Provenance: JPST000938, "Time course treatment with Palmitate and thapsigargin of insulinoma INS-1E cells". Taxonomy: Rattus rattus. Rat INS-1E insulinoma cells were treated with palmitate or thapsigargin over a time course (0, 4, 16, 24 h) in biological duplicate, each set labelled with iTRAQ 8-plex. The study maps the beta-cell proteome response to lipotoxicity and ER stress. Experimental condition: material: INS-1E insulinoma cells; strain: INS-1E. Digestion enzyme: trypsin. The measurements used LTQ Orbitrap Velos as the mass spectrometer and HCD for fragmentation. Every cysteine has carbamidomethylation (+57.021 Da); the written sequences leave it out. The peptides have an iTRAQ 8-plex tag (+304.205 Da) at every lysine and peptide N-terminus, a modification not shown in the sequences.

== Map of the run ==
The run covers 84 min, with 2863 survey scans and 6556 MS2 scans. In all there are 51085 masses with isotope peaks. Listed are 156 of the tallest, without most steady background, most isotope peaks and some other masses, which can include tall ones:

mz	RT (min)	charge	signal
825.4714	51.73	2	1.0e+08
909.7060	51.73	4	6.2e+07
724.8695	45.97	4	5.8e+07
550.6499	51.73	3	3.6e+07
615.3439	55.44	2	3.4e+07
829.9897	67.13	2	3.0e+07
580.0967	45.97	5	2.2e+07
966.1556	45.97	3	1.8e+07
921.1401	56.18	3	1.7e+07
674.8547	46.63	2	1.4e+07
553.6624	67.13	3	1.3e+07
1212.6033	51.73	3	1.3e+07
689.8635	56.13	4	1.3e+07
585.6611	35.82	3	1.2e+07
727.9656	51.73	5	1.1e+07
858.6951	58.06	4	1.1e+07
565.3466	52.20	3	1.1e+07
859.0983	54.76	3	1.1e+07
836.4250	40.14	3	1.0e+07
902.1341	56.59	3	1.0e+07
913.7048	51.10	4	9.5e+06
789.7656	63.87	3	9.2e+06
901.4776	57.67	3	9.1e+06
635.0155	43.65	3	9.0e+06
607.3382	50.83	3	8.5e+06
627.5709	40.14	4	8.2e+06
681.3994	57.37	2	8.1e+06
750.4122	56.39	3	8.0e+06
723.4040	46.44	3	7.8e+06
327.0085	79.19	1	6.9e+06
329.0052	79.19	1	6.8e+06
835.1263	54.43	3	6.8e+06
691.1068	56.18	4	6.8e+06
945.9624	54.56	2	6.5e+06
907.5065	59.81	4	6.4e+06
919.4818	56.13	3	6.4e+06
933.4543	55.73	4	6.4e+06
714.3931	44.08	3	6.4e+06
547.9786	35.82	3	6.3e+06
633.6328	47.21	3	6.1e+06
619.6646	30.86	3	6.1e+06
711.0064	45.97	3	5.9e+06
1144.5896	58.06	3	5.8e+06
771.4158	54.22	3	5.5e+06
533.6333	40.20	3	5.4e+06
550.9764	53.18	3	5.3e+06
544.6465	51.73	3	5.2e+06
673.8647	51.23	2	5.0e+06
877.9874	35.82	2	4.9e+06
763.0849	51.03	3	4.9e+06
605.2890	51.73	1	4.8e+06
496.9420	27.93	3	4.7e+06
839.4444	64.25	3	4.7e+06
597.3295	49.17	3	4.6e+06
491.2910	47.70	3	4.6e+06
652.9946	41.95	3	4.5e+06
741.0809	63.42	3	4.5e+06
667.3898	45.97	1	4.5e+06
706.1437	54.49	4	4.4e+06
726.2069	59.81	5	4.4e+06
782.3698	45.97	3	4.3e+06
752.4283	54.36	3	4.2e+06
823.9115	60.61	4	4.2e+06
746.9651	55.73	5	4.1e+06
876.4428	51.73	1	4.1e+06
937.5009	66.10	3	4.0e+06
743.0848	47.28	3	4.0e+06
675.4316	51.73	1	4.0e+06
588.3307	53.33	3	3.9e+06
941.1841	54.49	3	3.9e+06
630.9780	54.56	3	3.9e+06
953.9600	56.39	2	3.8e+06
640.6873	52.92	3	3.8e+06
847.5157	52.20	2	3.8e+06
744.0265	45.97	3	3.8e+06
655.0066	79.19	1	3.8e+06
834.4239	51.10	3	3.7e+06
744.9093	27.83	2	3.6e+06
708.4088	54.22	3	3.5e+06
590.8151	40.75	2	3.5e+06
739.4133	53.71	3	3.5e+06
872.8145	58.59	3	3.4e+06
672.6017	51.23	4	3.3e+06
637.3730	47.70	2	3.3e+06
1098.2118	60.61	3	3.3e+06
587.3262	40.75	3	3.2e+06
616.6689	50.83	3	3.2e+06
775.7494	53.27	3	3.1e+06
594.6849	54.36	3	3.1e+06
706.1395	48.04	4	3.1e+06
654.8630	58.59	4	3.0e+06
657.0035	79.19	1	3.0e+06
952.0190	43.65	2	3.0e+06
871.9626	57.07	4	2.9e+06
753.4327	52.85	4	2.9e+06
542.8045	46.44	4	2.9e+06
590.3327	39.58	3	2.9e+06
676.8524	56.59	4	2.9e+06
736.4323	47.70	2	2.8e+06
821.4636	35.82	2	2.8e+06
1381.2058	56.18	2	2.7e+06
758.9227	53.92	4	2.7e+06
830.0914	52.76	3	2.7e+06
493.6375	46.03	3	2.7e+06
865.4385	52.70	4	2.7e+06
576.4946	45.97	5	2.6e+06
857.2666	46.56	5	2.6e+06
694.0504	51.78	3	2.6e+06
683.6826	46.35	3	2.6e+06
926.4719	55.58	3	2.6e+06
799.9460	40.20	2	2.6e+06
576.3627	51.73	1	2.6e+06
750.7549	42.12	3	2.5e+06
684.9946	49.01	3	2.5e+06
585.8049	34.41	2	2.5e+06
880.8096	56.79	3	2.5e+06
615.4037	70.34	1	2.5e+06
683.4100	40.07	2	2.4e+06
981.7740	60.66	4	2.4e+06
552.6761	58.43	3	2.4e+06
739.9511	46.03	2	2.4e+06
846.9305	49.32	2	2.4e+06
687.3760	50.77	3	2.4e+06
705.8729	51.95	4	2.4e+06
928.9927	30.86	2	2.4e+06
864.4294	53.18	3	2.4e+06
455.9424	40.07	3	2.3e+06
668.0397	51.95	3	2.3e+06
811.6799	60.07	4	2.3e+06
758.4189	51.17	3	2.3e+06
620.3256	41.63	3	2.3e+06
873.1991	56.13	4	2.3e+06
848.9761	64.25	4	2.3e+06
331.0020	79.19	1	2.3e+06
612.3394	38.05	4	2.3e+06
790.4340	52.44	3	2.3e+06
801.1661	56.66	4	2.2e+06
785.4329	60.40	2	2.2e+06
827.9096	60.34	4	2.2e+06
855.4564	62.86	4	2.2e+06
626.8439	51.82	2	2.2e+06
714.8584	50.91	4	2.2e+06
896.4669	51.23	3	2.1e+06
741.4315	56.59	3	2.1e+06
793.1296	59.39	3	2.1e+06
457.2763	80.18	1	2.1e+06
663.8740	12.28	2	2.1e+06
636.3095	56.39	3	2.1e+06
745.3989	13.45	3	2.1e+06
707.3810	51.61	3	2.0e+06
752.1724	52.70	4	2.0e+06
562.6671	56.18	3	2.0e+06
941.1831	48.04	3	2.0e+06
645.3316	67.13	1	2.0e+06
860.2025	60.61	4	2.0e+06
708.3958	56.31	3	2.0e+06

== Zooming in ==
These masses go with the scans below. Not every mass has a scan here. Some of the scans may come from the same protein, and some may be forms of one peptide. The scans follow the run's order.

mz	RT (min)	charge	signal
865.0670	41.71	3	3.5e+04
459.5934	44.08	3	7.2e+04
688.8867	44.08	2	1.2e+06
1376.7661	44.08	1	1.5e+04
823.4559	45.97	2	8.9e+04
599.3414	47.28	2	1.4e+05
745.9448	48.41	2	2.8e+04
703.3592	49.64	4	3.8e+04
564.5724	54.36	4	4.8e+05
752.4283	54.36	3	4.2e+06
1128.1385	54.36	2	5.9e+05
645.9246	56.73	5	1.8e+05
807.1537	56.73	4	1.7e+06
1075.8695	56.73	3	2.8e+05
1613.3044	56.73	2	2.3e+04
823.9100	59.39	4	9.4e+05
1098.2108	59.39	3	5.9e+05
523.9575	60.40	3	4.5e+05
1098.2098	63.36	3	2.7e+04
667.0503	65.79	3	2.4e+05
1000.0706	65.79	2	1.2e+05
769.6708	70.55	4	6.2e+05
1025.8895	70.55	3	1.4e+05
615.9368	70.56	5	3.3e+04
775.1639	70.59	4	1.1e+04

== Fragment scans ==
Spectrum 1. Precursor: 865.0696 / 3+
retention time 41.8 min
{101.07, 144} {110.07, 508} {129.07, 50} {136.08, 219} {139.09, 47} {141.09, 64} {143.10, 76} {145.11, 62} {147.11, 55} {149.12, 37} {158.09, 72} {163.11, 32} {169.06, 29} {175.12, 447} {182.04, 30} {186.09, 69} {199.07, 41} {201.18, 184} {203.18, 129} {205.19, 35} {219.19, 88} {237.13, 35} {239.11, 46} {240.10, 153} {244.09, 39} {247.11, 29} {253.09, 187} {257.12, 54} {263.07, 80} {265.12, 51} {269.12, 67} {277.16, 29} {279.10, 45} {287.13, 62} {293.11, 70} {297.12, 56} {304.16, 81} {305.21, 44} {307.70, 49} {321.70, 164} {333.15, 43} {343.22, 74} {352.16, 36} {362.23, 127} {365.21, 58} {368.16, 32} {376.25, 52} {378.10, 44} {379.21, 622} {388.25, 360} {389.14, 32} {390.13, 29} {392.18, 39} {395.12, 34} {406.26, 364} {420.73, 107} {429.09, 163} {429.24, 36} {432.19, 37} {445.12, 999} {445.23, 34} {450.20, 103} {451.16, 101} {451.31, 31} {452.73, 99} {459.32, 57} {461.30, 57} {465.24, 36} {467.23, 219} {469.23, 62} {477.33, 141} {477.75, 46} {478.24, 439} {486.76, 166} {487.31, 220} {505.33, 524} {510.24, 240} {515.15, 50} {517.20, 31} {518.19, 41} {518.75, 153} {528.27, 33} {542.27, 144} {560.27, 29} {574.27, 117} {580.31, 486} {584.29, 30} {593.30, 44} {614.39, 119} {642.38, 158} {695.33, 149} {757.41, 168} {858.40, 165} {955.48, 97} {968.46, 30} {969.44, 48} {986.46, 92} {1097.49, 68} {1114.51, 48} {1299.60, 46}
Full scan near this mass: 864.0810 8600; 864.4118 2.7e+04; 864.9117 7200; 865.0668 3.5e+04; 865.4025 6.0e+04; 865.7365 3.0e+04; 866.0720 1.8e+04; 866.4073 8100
Matched peaks: 175.12 (y(1)) | 304.16 (y(2)) | 467.23 (y(3)) | 580.31 (y(4)) | 695.33 (y(5)) | 858.40 (y(6)) | 986.46 (y(7)) | 1114.51 (y(8)) | 1299.60 (y(10)) | 406.26 (b(1)) | 505.33 (b(2)) | 642.38 (b(3)) | 321.70 (b(3)++) | 757.41 (b(4)) | 379.21 (b(4)++) | 452.73 (b(5)++) | 510.24 (b(6)++) | 574.27 (b(7)++) | 158.09 (y(1)-NH3) | 287.13 (y(2)-NH3) | 450.20 (y(3)-NH3) | 968.46 (y(7)-H2O) | 969.44 (y(7)-NH3) | 1097.49 (y(8)-NH3) | 487.31 (b(2)-H2O) | 955.48 (b(6)-CH4SO) | 477.33 (a(2)) | 614.39 (a(3)) | 186.09 (internal GQ) | 237.13 (internal VH) | 244.09 (internal DQ) | 253.09 (internal HD) | 257.12 (internal QQ) | 263.07 (internal DM[Oxidation]) | 265.12 (internal YE-CO) | 277.16 (internal IY) | 279.10 (internal YD) | 293.11 (internal YE) | 333.15 (internal QFG) | 352.16 (internal VHD) | 378.10 (internal DM[Oxidation]D) | 392.18 (internal YDI) | 515.15 (internal HDM[Oxidation]D) | 101.07 (immonium Q) | 110.07 (immonium H) | 136.08 (immonium Y) | 305.21 (intact tag)
Leading candidate: TVHDM[Oxidation]DQFGQQQYDIYER
How sure: 99%
Next best: none found

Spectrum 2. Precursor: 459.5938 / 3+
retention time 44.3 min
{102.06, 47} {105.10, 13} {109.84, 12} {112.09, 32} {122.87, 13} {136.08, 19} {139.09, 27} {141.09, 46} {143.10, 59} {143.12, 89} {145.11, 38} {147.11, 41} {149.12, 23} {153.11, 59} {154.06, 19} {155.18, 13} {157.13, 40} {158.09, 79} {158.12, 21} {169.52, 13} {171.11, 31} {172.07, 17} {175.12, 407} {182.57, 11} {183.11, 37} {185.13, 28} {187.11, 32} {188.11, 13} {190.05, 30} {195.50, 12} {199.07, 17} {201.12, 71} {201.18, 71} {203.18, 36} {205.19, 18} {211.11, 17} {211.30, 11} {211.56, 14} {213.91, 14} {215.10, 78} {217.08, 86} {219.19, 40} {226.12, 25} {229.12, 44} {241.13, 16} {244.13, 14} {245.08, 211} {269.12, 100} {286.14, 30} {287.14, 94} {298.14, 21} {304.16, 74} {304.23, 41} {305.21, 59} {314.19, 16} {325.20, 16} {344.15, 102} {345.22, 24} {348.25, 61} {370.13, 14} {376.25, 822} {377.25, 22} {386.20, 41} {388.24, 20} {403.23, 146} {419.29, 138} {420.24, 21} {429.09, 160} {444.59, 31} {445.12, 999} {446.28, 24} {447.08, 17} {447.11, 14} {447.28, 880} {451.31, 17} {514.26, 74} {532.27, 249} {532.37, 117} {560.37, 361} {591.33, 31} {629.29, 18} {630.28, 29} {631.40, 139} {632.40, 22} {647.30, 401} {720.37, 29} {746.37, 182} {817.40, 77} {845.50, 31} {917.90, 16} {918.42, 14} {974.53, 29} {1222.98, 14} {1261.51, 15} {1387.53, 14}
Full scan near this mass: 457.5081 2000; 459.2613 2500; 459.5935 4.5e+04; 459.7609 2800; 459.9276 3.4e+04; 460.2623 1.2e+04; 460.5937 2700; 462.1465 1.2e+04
Matched peaks: 175.12 (y(1)) | 304.16 (y(2)) | 403.23 (y(3)) | 532.27 (y(4)) | 647.30 (y(5)) | 746.37 (y(6)) | 817.40 (y(7)) | 376.25 (b(1)) | 447.28 (b(2)) | 560.37 (b(3)) | 631.40 (b(4)) | 845.50 (b(6)) | 974.53 (b(7)) | 158.09 (y(1)-NH3) | 287.14 (y(2)-NH3) | 386.20 (y(3)-NH3) | 514.26 (y(4)-H2O) | 629.29 (y(5)-H2O) | 630.28 (y(5)-NH3) | 348.25 (a(1)) | 419.29 (a(2)) | 532.37 (a(3)) | 143.12 (internal AV-CO) | 157.13 (internal AL-CO) | 171.11 (internal AV) | 185.13 (internal AL) | 187.11 (internal VD-CO) | 201.12 (internal EV-CO) | 211.11 (internal EV-H2O) | 215.10 (internal VD) | 217.08 (internal DE-CO) | 229.12 (internal EV) | 245.08 (internal DE) | 286.14 (internal AVD) | 344.15 (internal VDE) | 102.06 (immonium E) | 112.09 (immonium R-NH3) | 305.21 (intact tag) | 377.25 (b(1) M+1) | 632.40 (b(4) M+1)
Leading candidate: AALAVDEVER
How sure: 99%
Next best: none found

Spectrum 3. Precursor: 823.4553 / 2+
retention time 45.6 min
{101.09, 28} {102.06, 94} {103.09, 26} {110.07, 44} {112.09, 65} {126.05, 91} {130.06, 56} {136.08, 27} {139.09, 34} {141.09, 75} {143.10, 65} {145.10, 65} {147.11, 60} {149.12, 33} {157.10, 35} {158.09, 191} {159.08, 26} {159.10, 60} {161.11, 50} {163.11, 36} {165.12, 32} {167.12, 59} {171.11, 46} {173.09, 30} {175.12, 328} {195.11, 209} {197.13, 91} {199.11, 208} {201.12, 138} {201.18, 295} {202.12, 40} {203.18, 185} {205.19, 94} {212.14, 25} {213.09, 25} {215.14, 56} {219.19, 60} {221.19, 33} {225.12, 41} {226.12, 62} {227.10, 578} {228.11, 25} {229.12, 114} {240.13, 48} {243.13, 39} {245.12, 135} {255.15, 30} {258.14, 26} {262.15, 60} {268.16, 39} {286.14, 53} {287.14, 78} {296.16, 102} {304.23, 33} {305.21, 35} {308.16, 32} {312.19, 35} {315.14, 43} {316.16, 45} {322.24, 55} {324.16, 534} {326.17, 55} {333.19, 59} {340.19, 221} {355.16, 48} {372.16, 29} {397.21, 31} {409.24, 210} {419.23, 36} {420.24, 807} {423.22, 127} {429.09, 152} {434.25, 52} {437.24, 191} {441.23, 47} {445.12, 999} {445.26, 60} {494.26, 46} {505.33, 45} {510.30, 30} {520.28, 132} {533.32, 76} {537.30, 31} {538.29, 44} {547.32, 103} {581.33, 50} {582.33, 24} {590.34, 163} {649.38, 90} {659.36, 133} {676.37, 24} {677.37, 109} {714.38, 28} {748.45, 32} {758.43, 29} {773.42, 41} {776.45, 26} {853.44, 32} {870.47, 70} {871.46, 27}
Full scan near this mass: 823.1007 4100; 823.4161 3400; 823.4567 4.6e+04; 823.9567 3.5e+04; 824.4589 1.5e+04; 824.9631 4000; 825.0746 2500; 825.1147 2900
Matched peaks: 175.12 (y(1)) | 262.15 (y(2)) | 333.19 (y(3)) | 547.32 (y(5)) | 676.37 (y(6)) | 773.42 (y(7)) | 870.47 (y(8)) | 420.24 (b(1)) | 533.32 (b(2)) | 590.34 (b(3)) | 677.37 (b(4)) | 776.45 (b(5)) | 158.09 (y(1)-NH3) | 245.12 (y(2)-NH3) | 316.16 (y(3)-NH3) | 853.44 (y(8)-NH3) | 520.28 (y(10)-NH3++) | 659.36 (b(4)-H2O) | 758.43 (b(5)-H2O) | 505.33 (a(2)) | 649.38 (a(4)) | 748.45 (a(5)) | 240.13 (internal LGS-H2O) | 258.14 (internal LGS) | 324.16 (internal PPE) | 340.19 (internal PEL) | 423.22 (internal VPPE) | 437.24 (internal PPEL) | 441.23 (internal PELT) | 538.29 (internal PPELT) | 102.06 (immonium E) | 112.09 (immonium R-NH3) | 305.21 (intact tag) | 871.46 (y(8) M+1)
Leading candidate: DLGSVPPELTASR
How sure: 99%
Next best: none found

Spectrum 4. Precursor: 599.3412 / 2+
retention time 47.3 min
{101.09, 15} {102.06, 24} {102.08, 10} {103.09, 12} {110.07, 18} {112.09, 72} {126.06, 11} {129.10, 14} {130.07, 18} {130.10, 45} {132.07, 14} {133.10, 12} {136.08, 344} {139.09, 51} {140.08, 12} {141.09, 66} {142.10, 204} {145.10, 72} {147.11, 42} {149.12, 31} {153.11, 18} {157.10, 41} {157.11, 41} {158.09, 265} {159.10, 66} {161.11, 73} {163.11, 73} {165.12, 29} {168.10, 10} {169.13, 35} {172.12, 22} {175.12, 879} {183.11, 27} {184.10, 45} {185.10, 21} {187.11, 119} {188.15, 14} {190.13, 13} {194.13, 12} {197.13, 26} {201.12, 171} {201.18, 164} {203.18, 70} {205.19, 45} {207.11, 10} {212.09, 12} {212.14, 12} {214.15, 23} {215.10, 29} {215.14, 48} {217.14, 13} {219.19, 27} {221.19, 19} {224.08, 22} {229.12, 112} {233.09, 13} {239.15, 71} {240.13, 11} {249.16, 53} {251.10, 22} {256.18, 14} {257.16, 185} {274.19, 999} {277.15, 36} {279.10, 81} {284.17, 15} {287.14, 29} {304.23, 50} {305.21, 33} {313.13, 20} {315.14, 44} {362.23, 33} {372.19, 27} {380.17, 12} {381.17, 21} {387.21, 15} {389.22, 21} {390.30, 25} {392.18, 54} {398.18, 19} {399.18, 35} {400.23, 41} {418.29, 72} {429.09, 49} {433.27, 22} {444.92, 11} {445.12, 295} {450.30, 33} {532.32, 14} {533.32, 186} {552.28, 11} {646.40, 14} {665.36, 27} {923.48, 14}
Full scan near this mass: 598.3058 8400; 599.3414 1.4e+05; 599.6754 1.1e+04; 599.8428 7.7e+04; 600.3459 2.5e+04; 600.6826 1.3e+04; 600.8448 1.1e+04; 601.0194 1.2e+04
Matched peaks: 175.12 (y(1)) | 274.19 (y(2)) | 389.22 (y(3)) | 552.28 (y(4)) | 665.36 (y(5)) | 418.29 (b(1)) | 533.32 (b(2)) | 646.40 (b(3)) | 157.11 (y(1)-H2O) | 158.09 (y(1)-NH3) | 256.18 (y(2)-H2O) | 257.16 (y(2)-NH3) | 372.19 (y(3)-NH3) | 390.30 (a(1)) | 187.11 (internal DV-CO) | 201.12 (internal DL-CO) | 215.10 (internal DV) | 229.12 (internal DL) | 249.16 (internal LY-CO) | 251.10 (internal YD-CO) | 277.15 (internal LY) | 279.10 (internal YD) | 392.18 (internal DLY) | 112.09 (immonium R-NH3) | 136.08 (immonium Y) | 305.21 (intact tag)
Leading candidate: IDLYDVR
How sure: 99%
Next best: none found

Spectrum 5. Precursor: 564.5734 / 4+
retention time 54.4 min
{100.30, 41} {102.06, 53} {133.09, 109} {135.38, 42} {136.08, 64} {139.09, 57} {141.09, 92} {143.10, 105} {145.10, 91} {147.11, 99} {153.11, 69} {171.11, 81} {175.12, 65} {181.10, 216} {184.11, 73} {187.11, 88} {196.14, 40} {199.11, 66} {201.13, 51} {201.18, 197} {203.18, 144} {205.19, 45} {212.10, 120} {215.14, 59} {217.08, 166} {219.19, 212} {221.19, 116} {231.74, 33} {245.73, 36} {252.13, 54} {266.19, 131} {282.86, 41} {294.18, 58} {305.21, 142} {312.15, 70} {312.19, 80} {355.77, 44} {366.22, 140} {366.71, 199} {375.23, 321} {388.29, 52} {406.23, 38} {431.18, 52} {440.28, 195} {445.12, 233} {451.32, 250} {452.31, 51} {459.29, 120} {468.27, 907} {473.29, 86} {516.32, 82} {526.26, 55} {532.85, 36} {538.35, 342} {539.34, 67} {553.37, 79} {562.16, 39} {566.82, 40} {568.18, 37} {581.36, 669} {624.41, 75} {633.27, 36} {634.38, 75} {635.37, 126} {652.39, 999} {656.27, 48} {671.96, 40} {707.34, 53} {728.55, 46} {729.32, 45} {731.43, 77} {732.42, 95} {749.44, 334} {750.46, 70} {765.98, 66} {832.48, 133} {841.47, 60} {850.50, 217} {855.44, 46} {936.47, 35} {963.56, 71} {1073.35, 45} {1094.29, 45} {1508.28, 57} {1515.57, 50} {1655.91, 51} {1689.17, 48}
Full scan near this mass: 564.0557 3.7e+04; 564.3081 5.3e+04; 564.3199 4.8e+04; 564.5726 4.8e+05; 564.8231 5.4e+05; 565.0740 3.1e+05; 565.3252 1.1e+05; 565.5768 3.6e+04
Matched peaks: 451.32 (y(1)) | 538.35 (y(2)) | 375.23 (y(4)++) | 468.27 (b(1)) | 581.36 (b(2)) | 652.39 (b(3)) | 749.44 (b(4)) | 850.50 (b(5)) | 635.37 (y(3)-NH3) | 732.42 (y(4)-NH3) | 366.22 (y(4)-H2O++) | 366.71 (y(4)-NH3++) | 634.38 (b(3)-H2O) | 731.43 (b(4)-H2O) | 832.48 (b(5)-H2O) | 440.28 (a(1)) | 553.37 (a(2)) | 624.41 (a(3)) | 171.11 (internal PT-CO) | 181.10 (internal PT-H2O) | 184.11 (internal PN-CO) | 199.11 (internal PT) | 212.10 (internal PN) | 215.14 (internal TI) | 217.08 (internal TD) | 294.18 (internal PTI-H2O) | 312.15 (internal VDP) | 312.19 (internal PTI) | 431.18 (internal TDVD) | 136.08 (immonium Y) | 305.21 (intact tag) | 539.34 (y(2) M+1)
Leading candidate: YIAPTILTDVDPNSK
How sure: 99%
Next best: none found

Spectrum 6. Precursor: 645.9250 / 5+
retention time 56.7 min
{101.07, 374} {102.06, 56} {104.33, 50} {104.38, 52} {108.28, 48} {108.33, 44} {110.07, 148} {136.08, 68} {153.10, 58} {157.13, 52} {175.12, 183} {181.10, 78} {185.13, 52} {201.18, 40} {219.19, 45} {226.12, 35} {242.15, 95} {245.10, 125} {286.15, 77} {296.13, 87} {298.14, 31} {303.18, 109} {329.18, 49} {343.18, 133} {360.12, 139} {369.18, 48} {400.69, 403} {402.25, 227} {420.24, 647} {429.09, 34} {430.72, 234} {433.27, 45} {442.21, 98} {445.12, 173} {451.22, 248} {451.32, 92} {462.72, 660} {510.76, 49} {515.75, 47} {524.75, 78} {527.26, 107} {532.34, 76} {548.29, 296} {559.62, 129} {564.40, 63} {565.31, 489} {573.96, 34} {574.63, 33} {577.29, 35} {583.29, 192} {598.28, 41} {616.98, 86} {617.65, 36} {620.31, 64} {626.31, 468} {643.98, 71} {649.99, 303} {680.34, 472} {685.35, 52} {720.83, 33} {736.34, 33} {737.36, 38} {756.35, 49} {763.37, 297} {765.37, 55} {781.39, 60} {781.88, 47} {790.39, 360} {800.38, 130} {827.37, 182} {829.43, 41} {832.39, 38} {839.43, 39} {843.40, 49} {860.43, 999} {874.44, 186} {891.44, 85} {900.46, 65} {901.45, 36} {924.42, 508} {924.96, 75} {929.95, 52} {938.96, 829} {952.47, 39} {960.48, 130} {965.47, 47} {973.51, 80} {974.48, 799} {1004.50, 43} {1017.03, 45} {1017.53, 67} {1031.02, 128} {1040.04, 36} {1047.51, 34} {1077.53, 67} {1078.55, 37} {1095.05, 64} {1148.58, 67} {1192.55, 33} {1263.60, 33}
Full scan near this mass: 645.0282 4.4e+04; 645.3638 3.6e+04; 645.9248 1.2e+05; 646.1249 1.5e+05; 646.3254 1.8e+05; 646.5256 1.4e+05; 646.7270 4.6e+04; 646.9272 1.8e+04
Matched peaks: 175.12 (y(1)) | 303.18 (y(2)) | 402.25 (y(3)) | 565.31 (y(4)) | 680.34 (y(5)) | 827.37 (y(6)) | 924.42 (y(7)) | 462.72 (y(7)++) | 420.24 (b(1)) | 548.29 (b(2)) | 685.35 (b(3)) | 343.18 (b(3)++) | 800.38 (b(4)) | 400.69 (b(4)++) | 451.22 (b(5)++) | 524.75 (b(6)++) | 598.28 (b(7)++) | 790.39 (b(10)++) | 527.26 (b(10)+++) | 559.62 (b(11)+++) | 874.44 (b(12)++) | 938.96 (b(13)++) | 626.31 (b(13)+++) | 974.48 (b(14)++) | 649.99 (b(14)+++) | 1031.02 (b(15)++) | 1095.05 (b(16)++) | 286.15 (y(2)-NH3) | 763.37 (y(6)-CH4SO) | 860.43 (y(7)-CH4SO) | 430.72 (y(7)-CH4SO++) | 973.51 (y(8)-CH4SO) | 442.21 (b(5)-H2O++) | 515.75 (b(6)-H2O++) | 781.39 (b(10)-H2O++) | 781.88 (b(10)-NH3++) | 929.95 (b(13)-H2O++) | 965.47 (b(14)-H2O++) | 157.13 (internal AL-CO) | 185.13 (internal AL) | 242.15 (internal LQ) | 245.10 (internal PM[Oxidation]) | 298.14 (internal PAE) | 360.12 (internal PM[Oxidation]D) | 369.18 (internal PAEA) | 101.07 (immonium Q) | 102.06 (immonium E) | 110.07 (immonium H) | 136.08 (immonium Y)
Leading candidate: DQHDTFFLRDPAEALQLPM[Oxidation]DYVQR
How sure: 99%
Next best: none found

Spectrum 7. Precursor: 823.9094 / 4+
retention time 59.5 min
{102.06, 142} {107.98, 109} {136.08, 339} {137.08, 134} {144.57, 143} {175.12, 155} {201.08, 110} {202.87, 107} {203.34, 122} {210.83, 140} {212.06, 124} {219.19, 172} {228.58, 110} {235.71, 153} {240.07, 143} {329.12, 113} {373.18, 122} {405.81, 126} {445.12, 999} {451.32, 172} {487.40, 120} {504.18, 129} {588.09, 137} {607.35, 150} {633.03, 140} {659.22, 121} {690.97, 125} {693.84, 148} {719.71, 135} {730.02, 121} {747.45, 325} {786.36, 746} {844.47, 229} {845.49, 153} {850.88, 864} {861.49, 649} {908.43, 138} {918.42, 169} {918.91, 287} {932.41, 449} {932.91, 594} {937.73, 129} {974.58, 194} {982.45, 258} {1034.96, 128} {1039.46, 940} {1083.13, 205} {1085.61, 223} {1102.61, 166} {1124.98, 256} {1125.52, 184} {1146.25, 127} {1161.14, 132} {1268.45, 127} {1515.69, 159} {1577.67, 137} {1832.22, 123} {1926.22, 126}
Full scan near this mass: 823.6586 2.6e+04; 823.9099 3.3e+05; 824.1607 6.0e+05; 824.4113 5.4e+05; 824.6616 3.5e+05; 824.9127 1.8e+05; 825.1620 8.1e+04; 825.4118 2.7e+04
Matched peaks: 175.12 (y(1)) | 747.45 (y(7)) | 861.49 (y(8)) | 974.58 (y(9)) | 786.36 (b(11)++) | 850.88 (b(12)++) | 932.41 (b(13)++) | 1039.46 (b(15)++) | 844.47 (y(8)-NH3) | 1085.61 (y(11)-NH3) | 102.06 (immonium E) | 136.08 (immonium Y) | 932.91 (b(13)++ M+1)
Leading candidate: NCGSFTREEADEYVDIGALNGVFVLGR
How sure: 90%
Next best: none found

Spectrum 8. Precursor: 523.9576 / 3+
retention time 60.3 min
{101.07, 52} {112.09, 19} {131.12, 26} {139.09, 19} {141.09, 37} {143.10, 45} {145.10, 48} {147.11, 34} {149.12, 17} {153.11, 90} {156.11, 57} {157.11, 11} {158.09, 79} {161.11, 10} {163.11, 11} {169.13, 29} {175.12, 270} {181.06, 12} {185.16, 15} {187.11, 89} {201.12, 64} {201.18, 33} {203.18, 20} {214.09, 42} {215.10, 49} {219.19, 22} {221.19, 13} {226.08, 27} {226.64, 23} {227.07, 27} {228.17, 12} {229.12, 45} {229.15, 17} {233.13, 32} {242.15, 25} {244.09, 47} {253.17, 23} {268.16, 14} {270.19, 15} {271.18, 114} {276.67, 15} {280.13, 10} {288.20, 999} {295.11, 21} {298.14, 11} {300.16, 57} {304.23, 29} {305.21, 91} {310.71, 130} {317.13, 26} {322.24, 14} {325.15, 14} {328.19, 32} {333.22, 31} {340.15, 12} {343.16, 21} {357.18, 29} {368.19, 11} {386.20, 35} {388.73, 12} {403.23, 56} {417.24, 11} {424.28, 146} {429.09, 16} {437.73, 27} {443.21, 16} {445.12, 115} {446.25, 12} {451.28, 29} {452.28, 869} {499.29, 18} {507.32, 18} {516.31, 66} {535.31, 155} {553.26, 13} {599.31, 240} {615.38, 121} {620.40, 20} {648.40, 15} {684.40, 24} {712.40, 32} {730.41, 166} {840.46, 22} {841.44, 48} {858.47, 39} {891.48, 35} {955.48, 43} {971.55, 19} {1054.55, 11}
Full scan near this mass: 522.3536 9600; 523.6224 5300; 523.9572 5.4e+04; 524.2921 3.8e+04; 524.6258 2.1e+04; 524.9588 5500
Matched peaks: 175.12 (y(1)) | 288.20 (y(2)) | 403.23 (y(3)) | 516.31 (y(4)) | 615.38 (y(5)) | 730.41 (y(6)) | 858.47 (y(7)) | 971.55 (y(8)) | 452.28 (b(1)) | 599.31 (b(2)) | 712.40 (b(3)) | 840.46 (b(4)) | 955.48 (b(5)) | 1054.55 (b(6)) | 157.11 (y(1)-H2O) | 158.09 (y(1)-NH3) | 270.19 (y(2)-H2O) | 271.18 (y(2)-NH3) | 386.20 (y(3)-NH3) | 499.29 (y(4)-NH3) | 841.44 (y(7)-NH3) | 535.31 (b(2)-CH4SO) | 648.40 (b(3)-CH4SO) | 891.48 (b(5)-CH4SO) | 424.28 (a(1)) | 684.40 (a(3)) | 187.11 (internal DV-CO) | 201.12 (internal ID-CO) | 215.10 (internal DV) | 229.12 (internal ID) | 242.15 (internal LQ) | 244.09 (internal QD) | 328.19 (internal DVI) | 343.16 (internal QDV) | 357.18 (internal LQD) | 443.21 (internal DVID) | 101.07 (immonium Q) | 112.09 (immonium R-NH3) | 305.21 (intact tag)
Leading candidate: FM[Oxidation]LQDVIDLR
How sure: 50%
Next best: FM[Oxidation]LQDVLDLR, probability 50%
The sequence fits with Ile and with Leu.

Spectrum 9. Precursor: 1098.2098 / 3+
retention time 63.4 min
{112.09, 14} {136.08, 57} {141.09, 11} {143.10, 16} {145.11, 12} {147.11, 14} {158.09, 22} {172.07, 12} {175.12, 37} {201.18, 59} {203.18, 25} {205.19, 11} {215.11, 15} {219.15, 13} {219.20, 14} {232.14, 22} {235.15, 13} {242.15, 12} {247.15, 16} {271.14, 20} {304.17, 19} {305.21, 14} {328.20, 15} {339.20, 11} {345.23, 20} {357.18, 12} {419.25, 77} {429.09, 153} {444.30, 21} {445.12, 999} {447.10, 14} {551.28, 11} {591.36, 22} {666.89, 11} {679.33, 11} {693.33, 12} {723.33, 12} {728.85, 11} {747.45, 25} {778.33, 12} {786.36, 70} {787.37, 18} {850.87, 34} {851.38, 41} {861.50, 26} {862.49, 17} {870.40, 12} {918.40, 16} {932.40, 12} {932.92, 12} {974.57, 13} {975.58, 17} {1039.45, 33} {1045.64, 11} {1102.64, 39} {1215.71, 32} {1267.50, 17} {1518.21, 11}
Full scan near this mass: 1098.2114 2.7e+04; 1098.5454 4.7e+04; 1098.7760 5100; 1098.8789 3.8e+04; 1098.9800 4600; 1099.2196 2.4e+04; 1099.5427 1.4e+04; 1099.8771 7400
The same neutral mass as scan 7, at another charge, but 4 min later. The peaks in common include that scan's b(11)++, b(12)++, b(13)++, b(15)++, y(1), y(7), y(8) and y(9).
Matched peaks: 175.12 (y(1)) | 232.14 (y(2)) | 345.23 (y(3)) | 444.30 (y(4)) | 591.36 (y(5)) | 747.45 (y(7)) | 861.50 (y(8)) | 974.57 (y(9)) | 1045.64 (y(10)) | 1102.64 (y(11)) | 1215.71 (y(12)) | 419.25 (b(1)) | 723.33 (b(4)) | 870.40 (b(5)) | 693.33 (b(9)++) | 728.85 (b(10)++) | 786.36 (b(11)++) | 850.87 (b(12)++) | 932.40 (b(13)++) | 1039.45 (b(15)++) | 158.09 (y(1)-NH3) | 215.11 (y(2)-NH3) | 328.20 (y(3)-NH3) | 551.28 (a(2)) | 242.15 (internal IGA) | 271.14 (internal NGV) | 304.17 (internal GVF) | 357.18 (internal DIGA) | 112.09 (immonium R-NH3) | 136.08 (immonium Y) | 305.21 (intact tag) | 851.38 (b(12)++ M+1) | 932.92 (b(13)++ M+1)
Leading candidate: NCGSFTREEADEYVDIGALNGVFVLGR
How sure: 99%
Next best: none found

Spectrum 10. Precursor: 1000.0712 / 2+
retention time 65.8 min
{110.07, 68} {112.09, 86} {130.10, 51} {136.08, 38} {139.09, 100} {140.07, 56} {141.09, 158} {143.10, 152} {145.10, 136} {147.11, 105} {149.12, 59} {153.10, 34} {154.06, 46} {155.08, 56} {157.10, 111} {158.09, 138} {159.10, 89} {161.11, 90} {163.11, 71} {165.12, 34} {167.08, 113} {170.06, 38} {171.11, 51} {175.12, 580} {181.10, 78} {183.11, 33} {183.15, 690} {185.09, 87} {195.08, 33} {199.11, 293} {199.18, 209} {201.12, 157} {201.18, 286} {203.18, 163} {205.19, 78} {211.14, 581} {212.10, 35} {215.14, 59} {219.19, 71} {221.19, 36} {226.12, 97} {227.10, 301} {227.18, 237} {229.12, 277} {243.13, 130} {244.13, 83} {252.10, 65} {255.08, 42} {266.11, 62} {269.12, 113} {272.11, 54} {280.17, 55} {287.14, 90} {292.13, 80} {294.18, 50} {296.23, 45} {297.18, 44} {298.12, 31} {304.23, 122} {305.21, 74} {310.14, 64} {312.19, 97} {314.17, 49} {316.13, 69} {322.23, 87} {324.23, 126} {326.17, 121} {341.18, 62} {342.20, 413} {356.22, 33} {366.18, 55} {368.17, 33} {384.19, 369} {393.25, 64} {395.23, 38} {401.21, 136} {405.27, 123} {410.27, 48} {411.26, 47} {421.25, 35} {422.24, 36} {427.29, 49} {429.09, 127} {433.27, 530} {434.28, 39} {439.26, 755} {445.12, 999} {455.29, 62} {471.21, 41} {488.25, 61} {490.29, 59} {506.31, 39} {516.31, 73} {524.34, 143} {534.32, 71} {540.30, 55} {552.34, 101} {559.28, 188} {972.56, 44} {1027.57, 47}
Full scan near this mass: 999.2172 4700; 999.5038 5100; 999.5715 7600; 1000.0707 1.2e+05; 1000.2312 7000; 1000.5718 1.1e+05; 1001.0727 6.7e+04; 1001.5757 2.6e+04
Matched peaks: 175.12 (y(1)) | 401.21 (y(3)) | 488.25 (y(4)) | 559.28 (y(5)) | 1027.57 (y(9)) | 433.27 (b(1)) | 534.32 (b(2)) | 972.56 (b(6)) | 158.09 (y(1)-NH3) | 287.14 (y(2)-NH3) | 384.19 (y(3)-NH3) | 471.21 (y(4)-NH3) | 516.31 (b(2)-H2O) | 405.27 (a(1)) | 506.31 (a(2)) | 112.09 (immonium R-NH3) | 305.21 (intact tag) | 434.28 (b(1) M+1)
Leading candidate: QTPLIDLLLEASPER
How sure: 99%
Next best: none found

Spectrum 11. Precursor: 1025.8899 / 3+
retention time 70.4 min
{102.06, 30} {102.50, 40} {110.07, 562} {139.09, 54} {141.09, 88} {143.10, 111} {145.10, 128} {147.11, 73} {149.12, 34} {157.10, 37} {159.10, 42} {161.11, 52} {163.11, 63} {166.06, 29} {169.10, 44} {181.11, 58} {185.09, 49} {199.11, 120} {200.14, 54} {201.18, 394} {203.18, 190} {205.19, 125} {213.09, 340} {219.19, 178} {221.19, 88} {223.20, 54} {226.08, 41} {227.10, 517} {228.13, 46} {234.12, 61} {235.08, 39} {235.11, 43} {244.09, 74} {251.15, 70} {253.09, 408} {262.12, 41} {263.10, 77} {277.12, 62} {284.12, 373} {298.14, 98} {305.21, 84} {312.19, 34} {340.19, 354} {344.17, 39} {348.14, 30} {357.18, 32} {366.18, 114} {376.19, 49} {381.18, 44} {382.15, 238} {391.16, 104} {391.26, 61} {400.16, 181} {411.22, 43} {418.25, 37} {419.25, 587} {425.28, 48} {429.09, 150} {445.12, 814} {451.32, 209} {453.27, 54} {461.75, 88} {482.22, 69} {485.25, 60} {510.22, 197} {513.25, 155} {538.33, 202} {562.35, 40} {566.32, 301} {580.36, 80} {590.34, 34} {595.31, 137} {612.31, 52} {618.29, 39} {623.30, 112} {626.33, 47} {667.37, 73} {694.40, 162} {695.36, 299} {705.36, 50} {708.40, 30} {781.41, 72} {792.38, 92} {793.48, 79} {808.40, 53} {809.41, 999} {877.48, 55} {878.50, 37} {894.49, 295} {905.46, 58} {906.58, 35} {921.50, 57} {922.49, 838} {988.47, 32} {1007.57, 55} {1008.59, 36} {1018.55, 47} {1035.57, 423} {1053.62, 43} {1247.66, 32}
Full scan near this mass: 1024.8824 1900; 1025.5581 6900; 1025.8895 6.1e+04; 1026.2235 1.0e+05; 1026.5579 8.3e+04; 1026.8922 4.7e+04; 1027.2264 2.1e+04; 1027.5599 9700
Matched peaks: 451.32 (y(1)) | 580.36 (y(2)) | 694.40 (y(3)) | 793.48 (y(4)) | 1053.62 (y(6)) | 419.25 (b(1)) | 566.32 (b(2)) | 695.36 (b(3)) | 809.41 (b(4)) | 922.49 (b(5)) | 1035.57 (b(6)) | 1247.66 (b(8)) | 562.35 (y(2)-H2O) | 792.38 (b(4)-NH3) | 905.46 (b(5)-NH3) | 1018.55 (b(6)-NH3) | 391.26 (a(1)) | 538.33 (a(2)) | 667.37 (a(3)) | 781.41 (a(4)) | 894.49 (a(5)) | 1007.57 (a(6)) | 284.12 (internal PDA) | 298.14 (internal APE) | 340.19 (internal PEL) | 357.18 (internal ENL) | 366.18 (internal IHD) | 376.19 (internal DFL) | 381.18 (internal PDAP) | 391.16 (internal FEN) | 400.16 (internal HDF) | 411.22 (internal APEL) | 453.27 (internal PELI) | 510.22 (internal PDAPE) | 513.25 (internal IHDF) | 623.30 (internal PDAPEL) | 705.36 (internal PELIHD) | 102.06 (immonium E) | 110.07 (immonium H) | 305.21 (intact tag) | 1008.59 (a(6) M+1)
Leading candidate: NFENLIPDAPELIHDFLVNEK
How sure: 99%
Next best: none found

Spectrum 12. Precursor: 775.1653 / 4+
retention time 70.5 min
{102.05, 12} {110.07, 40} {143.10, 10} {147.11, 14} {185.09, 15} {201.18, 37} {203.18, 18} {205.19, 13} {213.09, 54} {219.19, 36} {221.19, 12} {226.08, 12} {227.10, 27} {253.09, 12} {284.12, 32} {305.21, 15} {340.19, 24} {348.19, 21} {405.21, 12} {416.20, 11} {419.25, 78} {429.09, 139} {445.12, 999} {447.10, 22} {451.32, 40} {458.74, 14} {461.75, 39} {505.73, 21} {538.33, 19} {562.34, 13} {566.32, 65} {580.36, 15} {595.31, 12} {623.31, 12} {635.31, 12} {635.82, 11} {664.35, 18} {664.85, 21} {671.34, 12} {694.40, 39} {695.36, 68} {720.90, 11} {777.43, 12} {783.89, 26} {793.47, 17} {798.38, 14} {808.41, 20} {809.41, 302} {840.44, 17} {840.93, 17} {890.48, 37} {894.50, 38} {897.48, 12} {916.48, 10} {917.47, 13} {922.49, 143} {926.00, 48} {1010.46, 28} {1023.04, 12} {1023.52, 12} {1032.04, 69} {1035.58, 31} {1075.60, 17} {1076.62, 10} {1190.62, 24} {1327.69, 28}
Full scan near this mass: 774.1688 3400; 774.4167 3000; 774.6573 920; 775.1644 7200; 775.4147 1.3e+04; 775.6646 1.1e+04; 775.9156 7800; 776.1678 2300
Compared with scan 11, the neutral mass is about 21.98 Da heavier. Shared peaks include that scan's b(3), b(4), b(5), b(6), y(1), y(2), y(3) and y(4).
Matched peaks: 451.32 (y(1)) | 580.36 (y(2)) | 694.40 (y(3)) | 793.47 (y(4)) | 1190.62 (y(7)) | 1327.69 (y(8)) | 664.35 (y(8)++) | 777.43 (y(10)++) | 890.48 (y(12)++) | 926.00 (y(13)++) | 1032.04 (y(15)++) | 419.25 (b(1)) | 566.32 (b(2)) | 695.36 (b(3)) | 809.41 (b(4)) | 922.49 (b(5)) | 1035.58 (b(6)) | 1023.52 (y(15)-NH3++) | 538.33 (a(2)) | 894.50 (a(5)) | 284.12 (internal PDA) | 340.19 (internal PEL) | 102.05 (immonium E) | 110.07 (immonium H) | 305.21 (intact tag) | 664.85 (y(8)++ M+1)
Leading candidate: NFENLIPDAPELIHDFLVNEK with a sodium ion in place of a proton (+21.982 Da); the site is not settled
How sure: 90%
Next best: none found

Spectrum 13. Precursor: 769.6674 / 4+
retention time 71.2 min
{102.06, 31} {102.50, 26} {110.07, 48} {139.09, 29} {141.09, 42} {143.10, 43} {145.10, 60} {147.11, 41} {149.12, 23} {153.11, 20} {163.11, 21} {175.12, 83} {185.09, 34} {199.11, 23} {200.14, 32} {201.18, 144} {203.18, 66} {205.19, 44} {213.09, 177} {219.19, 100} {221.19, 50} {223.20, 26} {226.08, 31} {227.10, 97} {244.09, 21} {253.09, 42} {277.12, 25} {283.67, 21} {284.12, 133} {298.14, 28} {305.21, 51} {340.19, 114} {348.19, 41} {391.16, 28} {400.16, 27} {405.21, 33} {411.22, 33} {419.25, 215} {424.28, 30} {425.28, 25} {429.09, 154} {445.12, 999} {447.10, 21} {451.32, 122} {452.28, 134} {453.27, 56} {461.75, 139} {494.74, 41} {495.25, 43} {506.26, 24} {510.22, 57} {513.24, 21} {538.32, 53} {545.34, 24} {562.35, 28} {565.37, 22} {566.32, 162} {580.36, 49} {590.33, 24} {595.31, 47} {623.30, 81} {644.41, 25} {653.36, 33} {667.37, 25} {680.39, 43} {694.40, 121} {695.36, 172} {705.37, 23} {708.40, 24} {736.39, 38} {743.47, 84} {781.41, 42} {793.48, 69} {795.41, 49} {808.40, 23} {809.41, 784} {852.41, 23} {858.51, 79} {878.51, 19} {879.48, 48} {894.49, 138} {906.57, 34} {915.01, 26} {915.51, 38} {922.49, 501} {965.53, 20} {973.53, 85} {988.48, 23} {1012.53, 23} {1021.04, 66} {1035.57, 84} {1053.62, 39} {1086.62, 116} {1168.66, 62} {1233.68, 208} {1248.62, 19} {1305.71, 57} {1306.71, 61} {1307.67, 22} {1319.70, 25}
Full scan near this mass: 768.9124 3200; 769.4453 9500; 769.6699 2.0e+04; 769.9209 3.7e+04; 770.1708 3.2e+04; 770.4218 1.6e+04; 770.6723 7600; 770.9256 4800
Same neutral mass as scan 11, at another charge. The peaks in common include scan 11's b(4), b(5), b(6), y(1), y(2), y(3), y(4) and y(6).
Matched peaks: 451.32 (y(1)) | 580.36 (y(2)) | 694.40 (y(3)) | 793.48 (y(4)) | 1053.62 (y(6)) | 1168.66 (y(7)) | 1305.71 (y(8)) | 653.36 (y(8)++) | 879.48 (y(12)++) | 915.01 (y(13)++) | 1021.04 (y(15)++) | 419.25 (b(1)) | 566.32 (b(2)) | 695.36 (b(3)) | 809.41 (b(4)) | 922.49 (b(5)) | 1035.57 (b(6)) | 562.35 (y(2)-H2O) | 1012.53 (y(15)-NH3++) | 538.32 (a(2)) | 667.37 (a(3)) | 781.41 (a(4)) | 894.49 (a(5)) | 284.12 (internal PDA) | 298.14 (internal APE) | 340.19 (internal PEL) | 391.16 (internal FEN) | 400.16 (internal HDF) | 411.22 (internal APEL) | 453.27 (internal PELI) | 510.22 (internal PDAPE) | 513.24 (internal IHDF) | 590.33 (internal PELIH) | 623.30 (internal PDAPEL) | 102.06 (immonium E) | 110.07 (immonium H) | 305.21 (intact tag) | 915.51 (y(13)++ M+1) | 1306.71 (y(8) M+1)
Leading candidate: NFENLIPDAPELIHDFLVNEK
How sure: 99%
Next best: none found

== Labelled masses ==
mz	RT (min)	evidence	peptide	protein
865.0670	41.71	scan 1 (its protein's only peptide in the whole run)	TVHDM[Oxidation]DQFGQQQYDIYER	Pkp4 (rests on one peptide)
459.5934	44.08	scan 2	AALAVDEVER	Eif4g1
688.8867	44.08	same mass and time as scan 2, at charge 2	AALAVDEVER	Eif4g1
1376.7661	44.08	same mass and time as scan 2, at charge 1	AALAVDEVER	Eif4g1
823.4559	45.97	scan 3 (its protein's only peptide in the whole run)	DLGSVPPELTASR	Dvl2 (rests on one peptide)
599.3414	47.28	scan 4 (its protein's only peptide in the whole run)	IDLYDVR	Cacna2d1 (or a close relative) (rests on one peptide)
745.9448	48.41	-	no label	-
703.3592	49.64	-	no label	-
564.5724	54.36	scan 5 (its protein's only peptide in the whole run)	YIAPTILTDVDPNSK	Aldh3a2 (rests on one peptide)
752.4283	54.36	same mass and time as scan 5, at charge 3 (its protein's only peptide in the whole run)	YIAPTILTDVDPNSK	Aldh3a2 (rests on one peptide)
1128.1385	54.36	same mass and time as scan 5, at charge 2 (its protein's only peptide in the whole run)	YIAPTILTDVDPNSK	Aldh3a2 (rests on one peptide)
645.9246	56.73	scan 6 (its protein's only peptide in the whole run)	DQHDTFFLRDPAEALQLPM[Oxidation]DYVQR	Farsa (rests on one peptide)
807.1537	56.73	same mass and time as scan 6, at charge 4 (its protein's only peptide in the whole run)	DQHDTFFLRDPAEALQLPM[Oxidation]DYVQR	Farsa (rests on one peptide)
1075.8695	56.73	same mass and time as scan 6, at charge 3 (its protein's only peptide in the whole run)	DQHDTFFLRDPAEALQLPM[Oxidation]DYVQR	Farsa (rests on one peptide)
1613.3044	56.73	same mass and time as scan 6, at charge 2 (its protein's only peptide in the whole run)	DQHDTFFLRDPAEALQLPM[Oxidation]DYVQR	Farsa (rests on one peptide)
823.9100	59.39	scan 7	NCGSFTREEADEYVDIGALNGVFVLGR	Acly
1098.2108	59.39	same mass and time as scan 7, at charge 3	NCGSFTREEADEYVDIGALNGVFVLGR	Acly
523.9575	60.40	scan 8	FM[Oxidation]LQDVIDLR (I or L uncertain)	Eif4g1
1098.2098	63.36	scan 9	NCGSFTREEADEYVDIGALNGVFVLGR	Acly
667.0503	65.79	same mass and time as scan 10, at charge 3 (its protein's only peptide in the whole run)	QTPLIDLLLEASPER	Wdfy3 (rests on one peptide)
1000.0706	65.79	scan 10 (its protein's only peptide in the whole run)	QTPLIDLLLEASPER	Wdfy3 (rests on one peptide)
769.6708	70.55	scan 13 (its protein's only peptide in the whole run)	NFENLIPDAPELIHDFLVNEK	Copb1 (rests on one peptide)
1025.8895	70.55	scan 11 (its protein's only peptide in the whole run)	NFENLIPDAPELIHDFLVNEK	Copb1 (rests on one peptide)
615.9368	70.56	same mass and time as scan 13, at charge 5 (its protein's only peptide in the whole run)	NFENLIPDAPELIHDFLVNEK	Copb1 (rests on one peptide)
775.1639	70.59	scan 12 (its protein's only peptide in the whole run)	NFENLIPDAPELIHDFLVNEK plus a sodium ion in place of a proton (+21.982 Da), site not determined	Copb1 (rests on one peptide)

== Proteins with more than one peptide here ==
- Scans 2 and 8: 2 peptides of Eukaryotic translation initiation factor 4 gamma 1 (Eif4g1, D3ZU13, Rattus norvegicus). These scans cover residues 980-989 and 1234-1243 of its 1599 residues.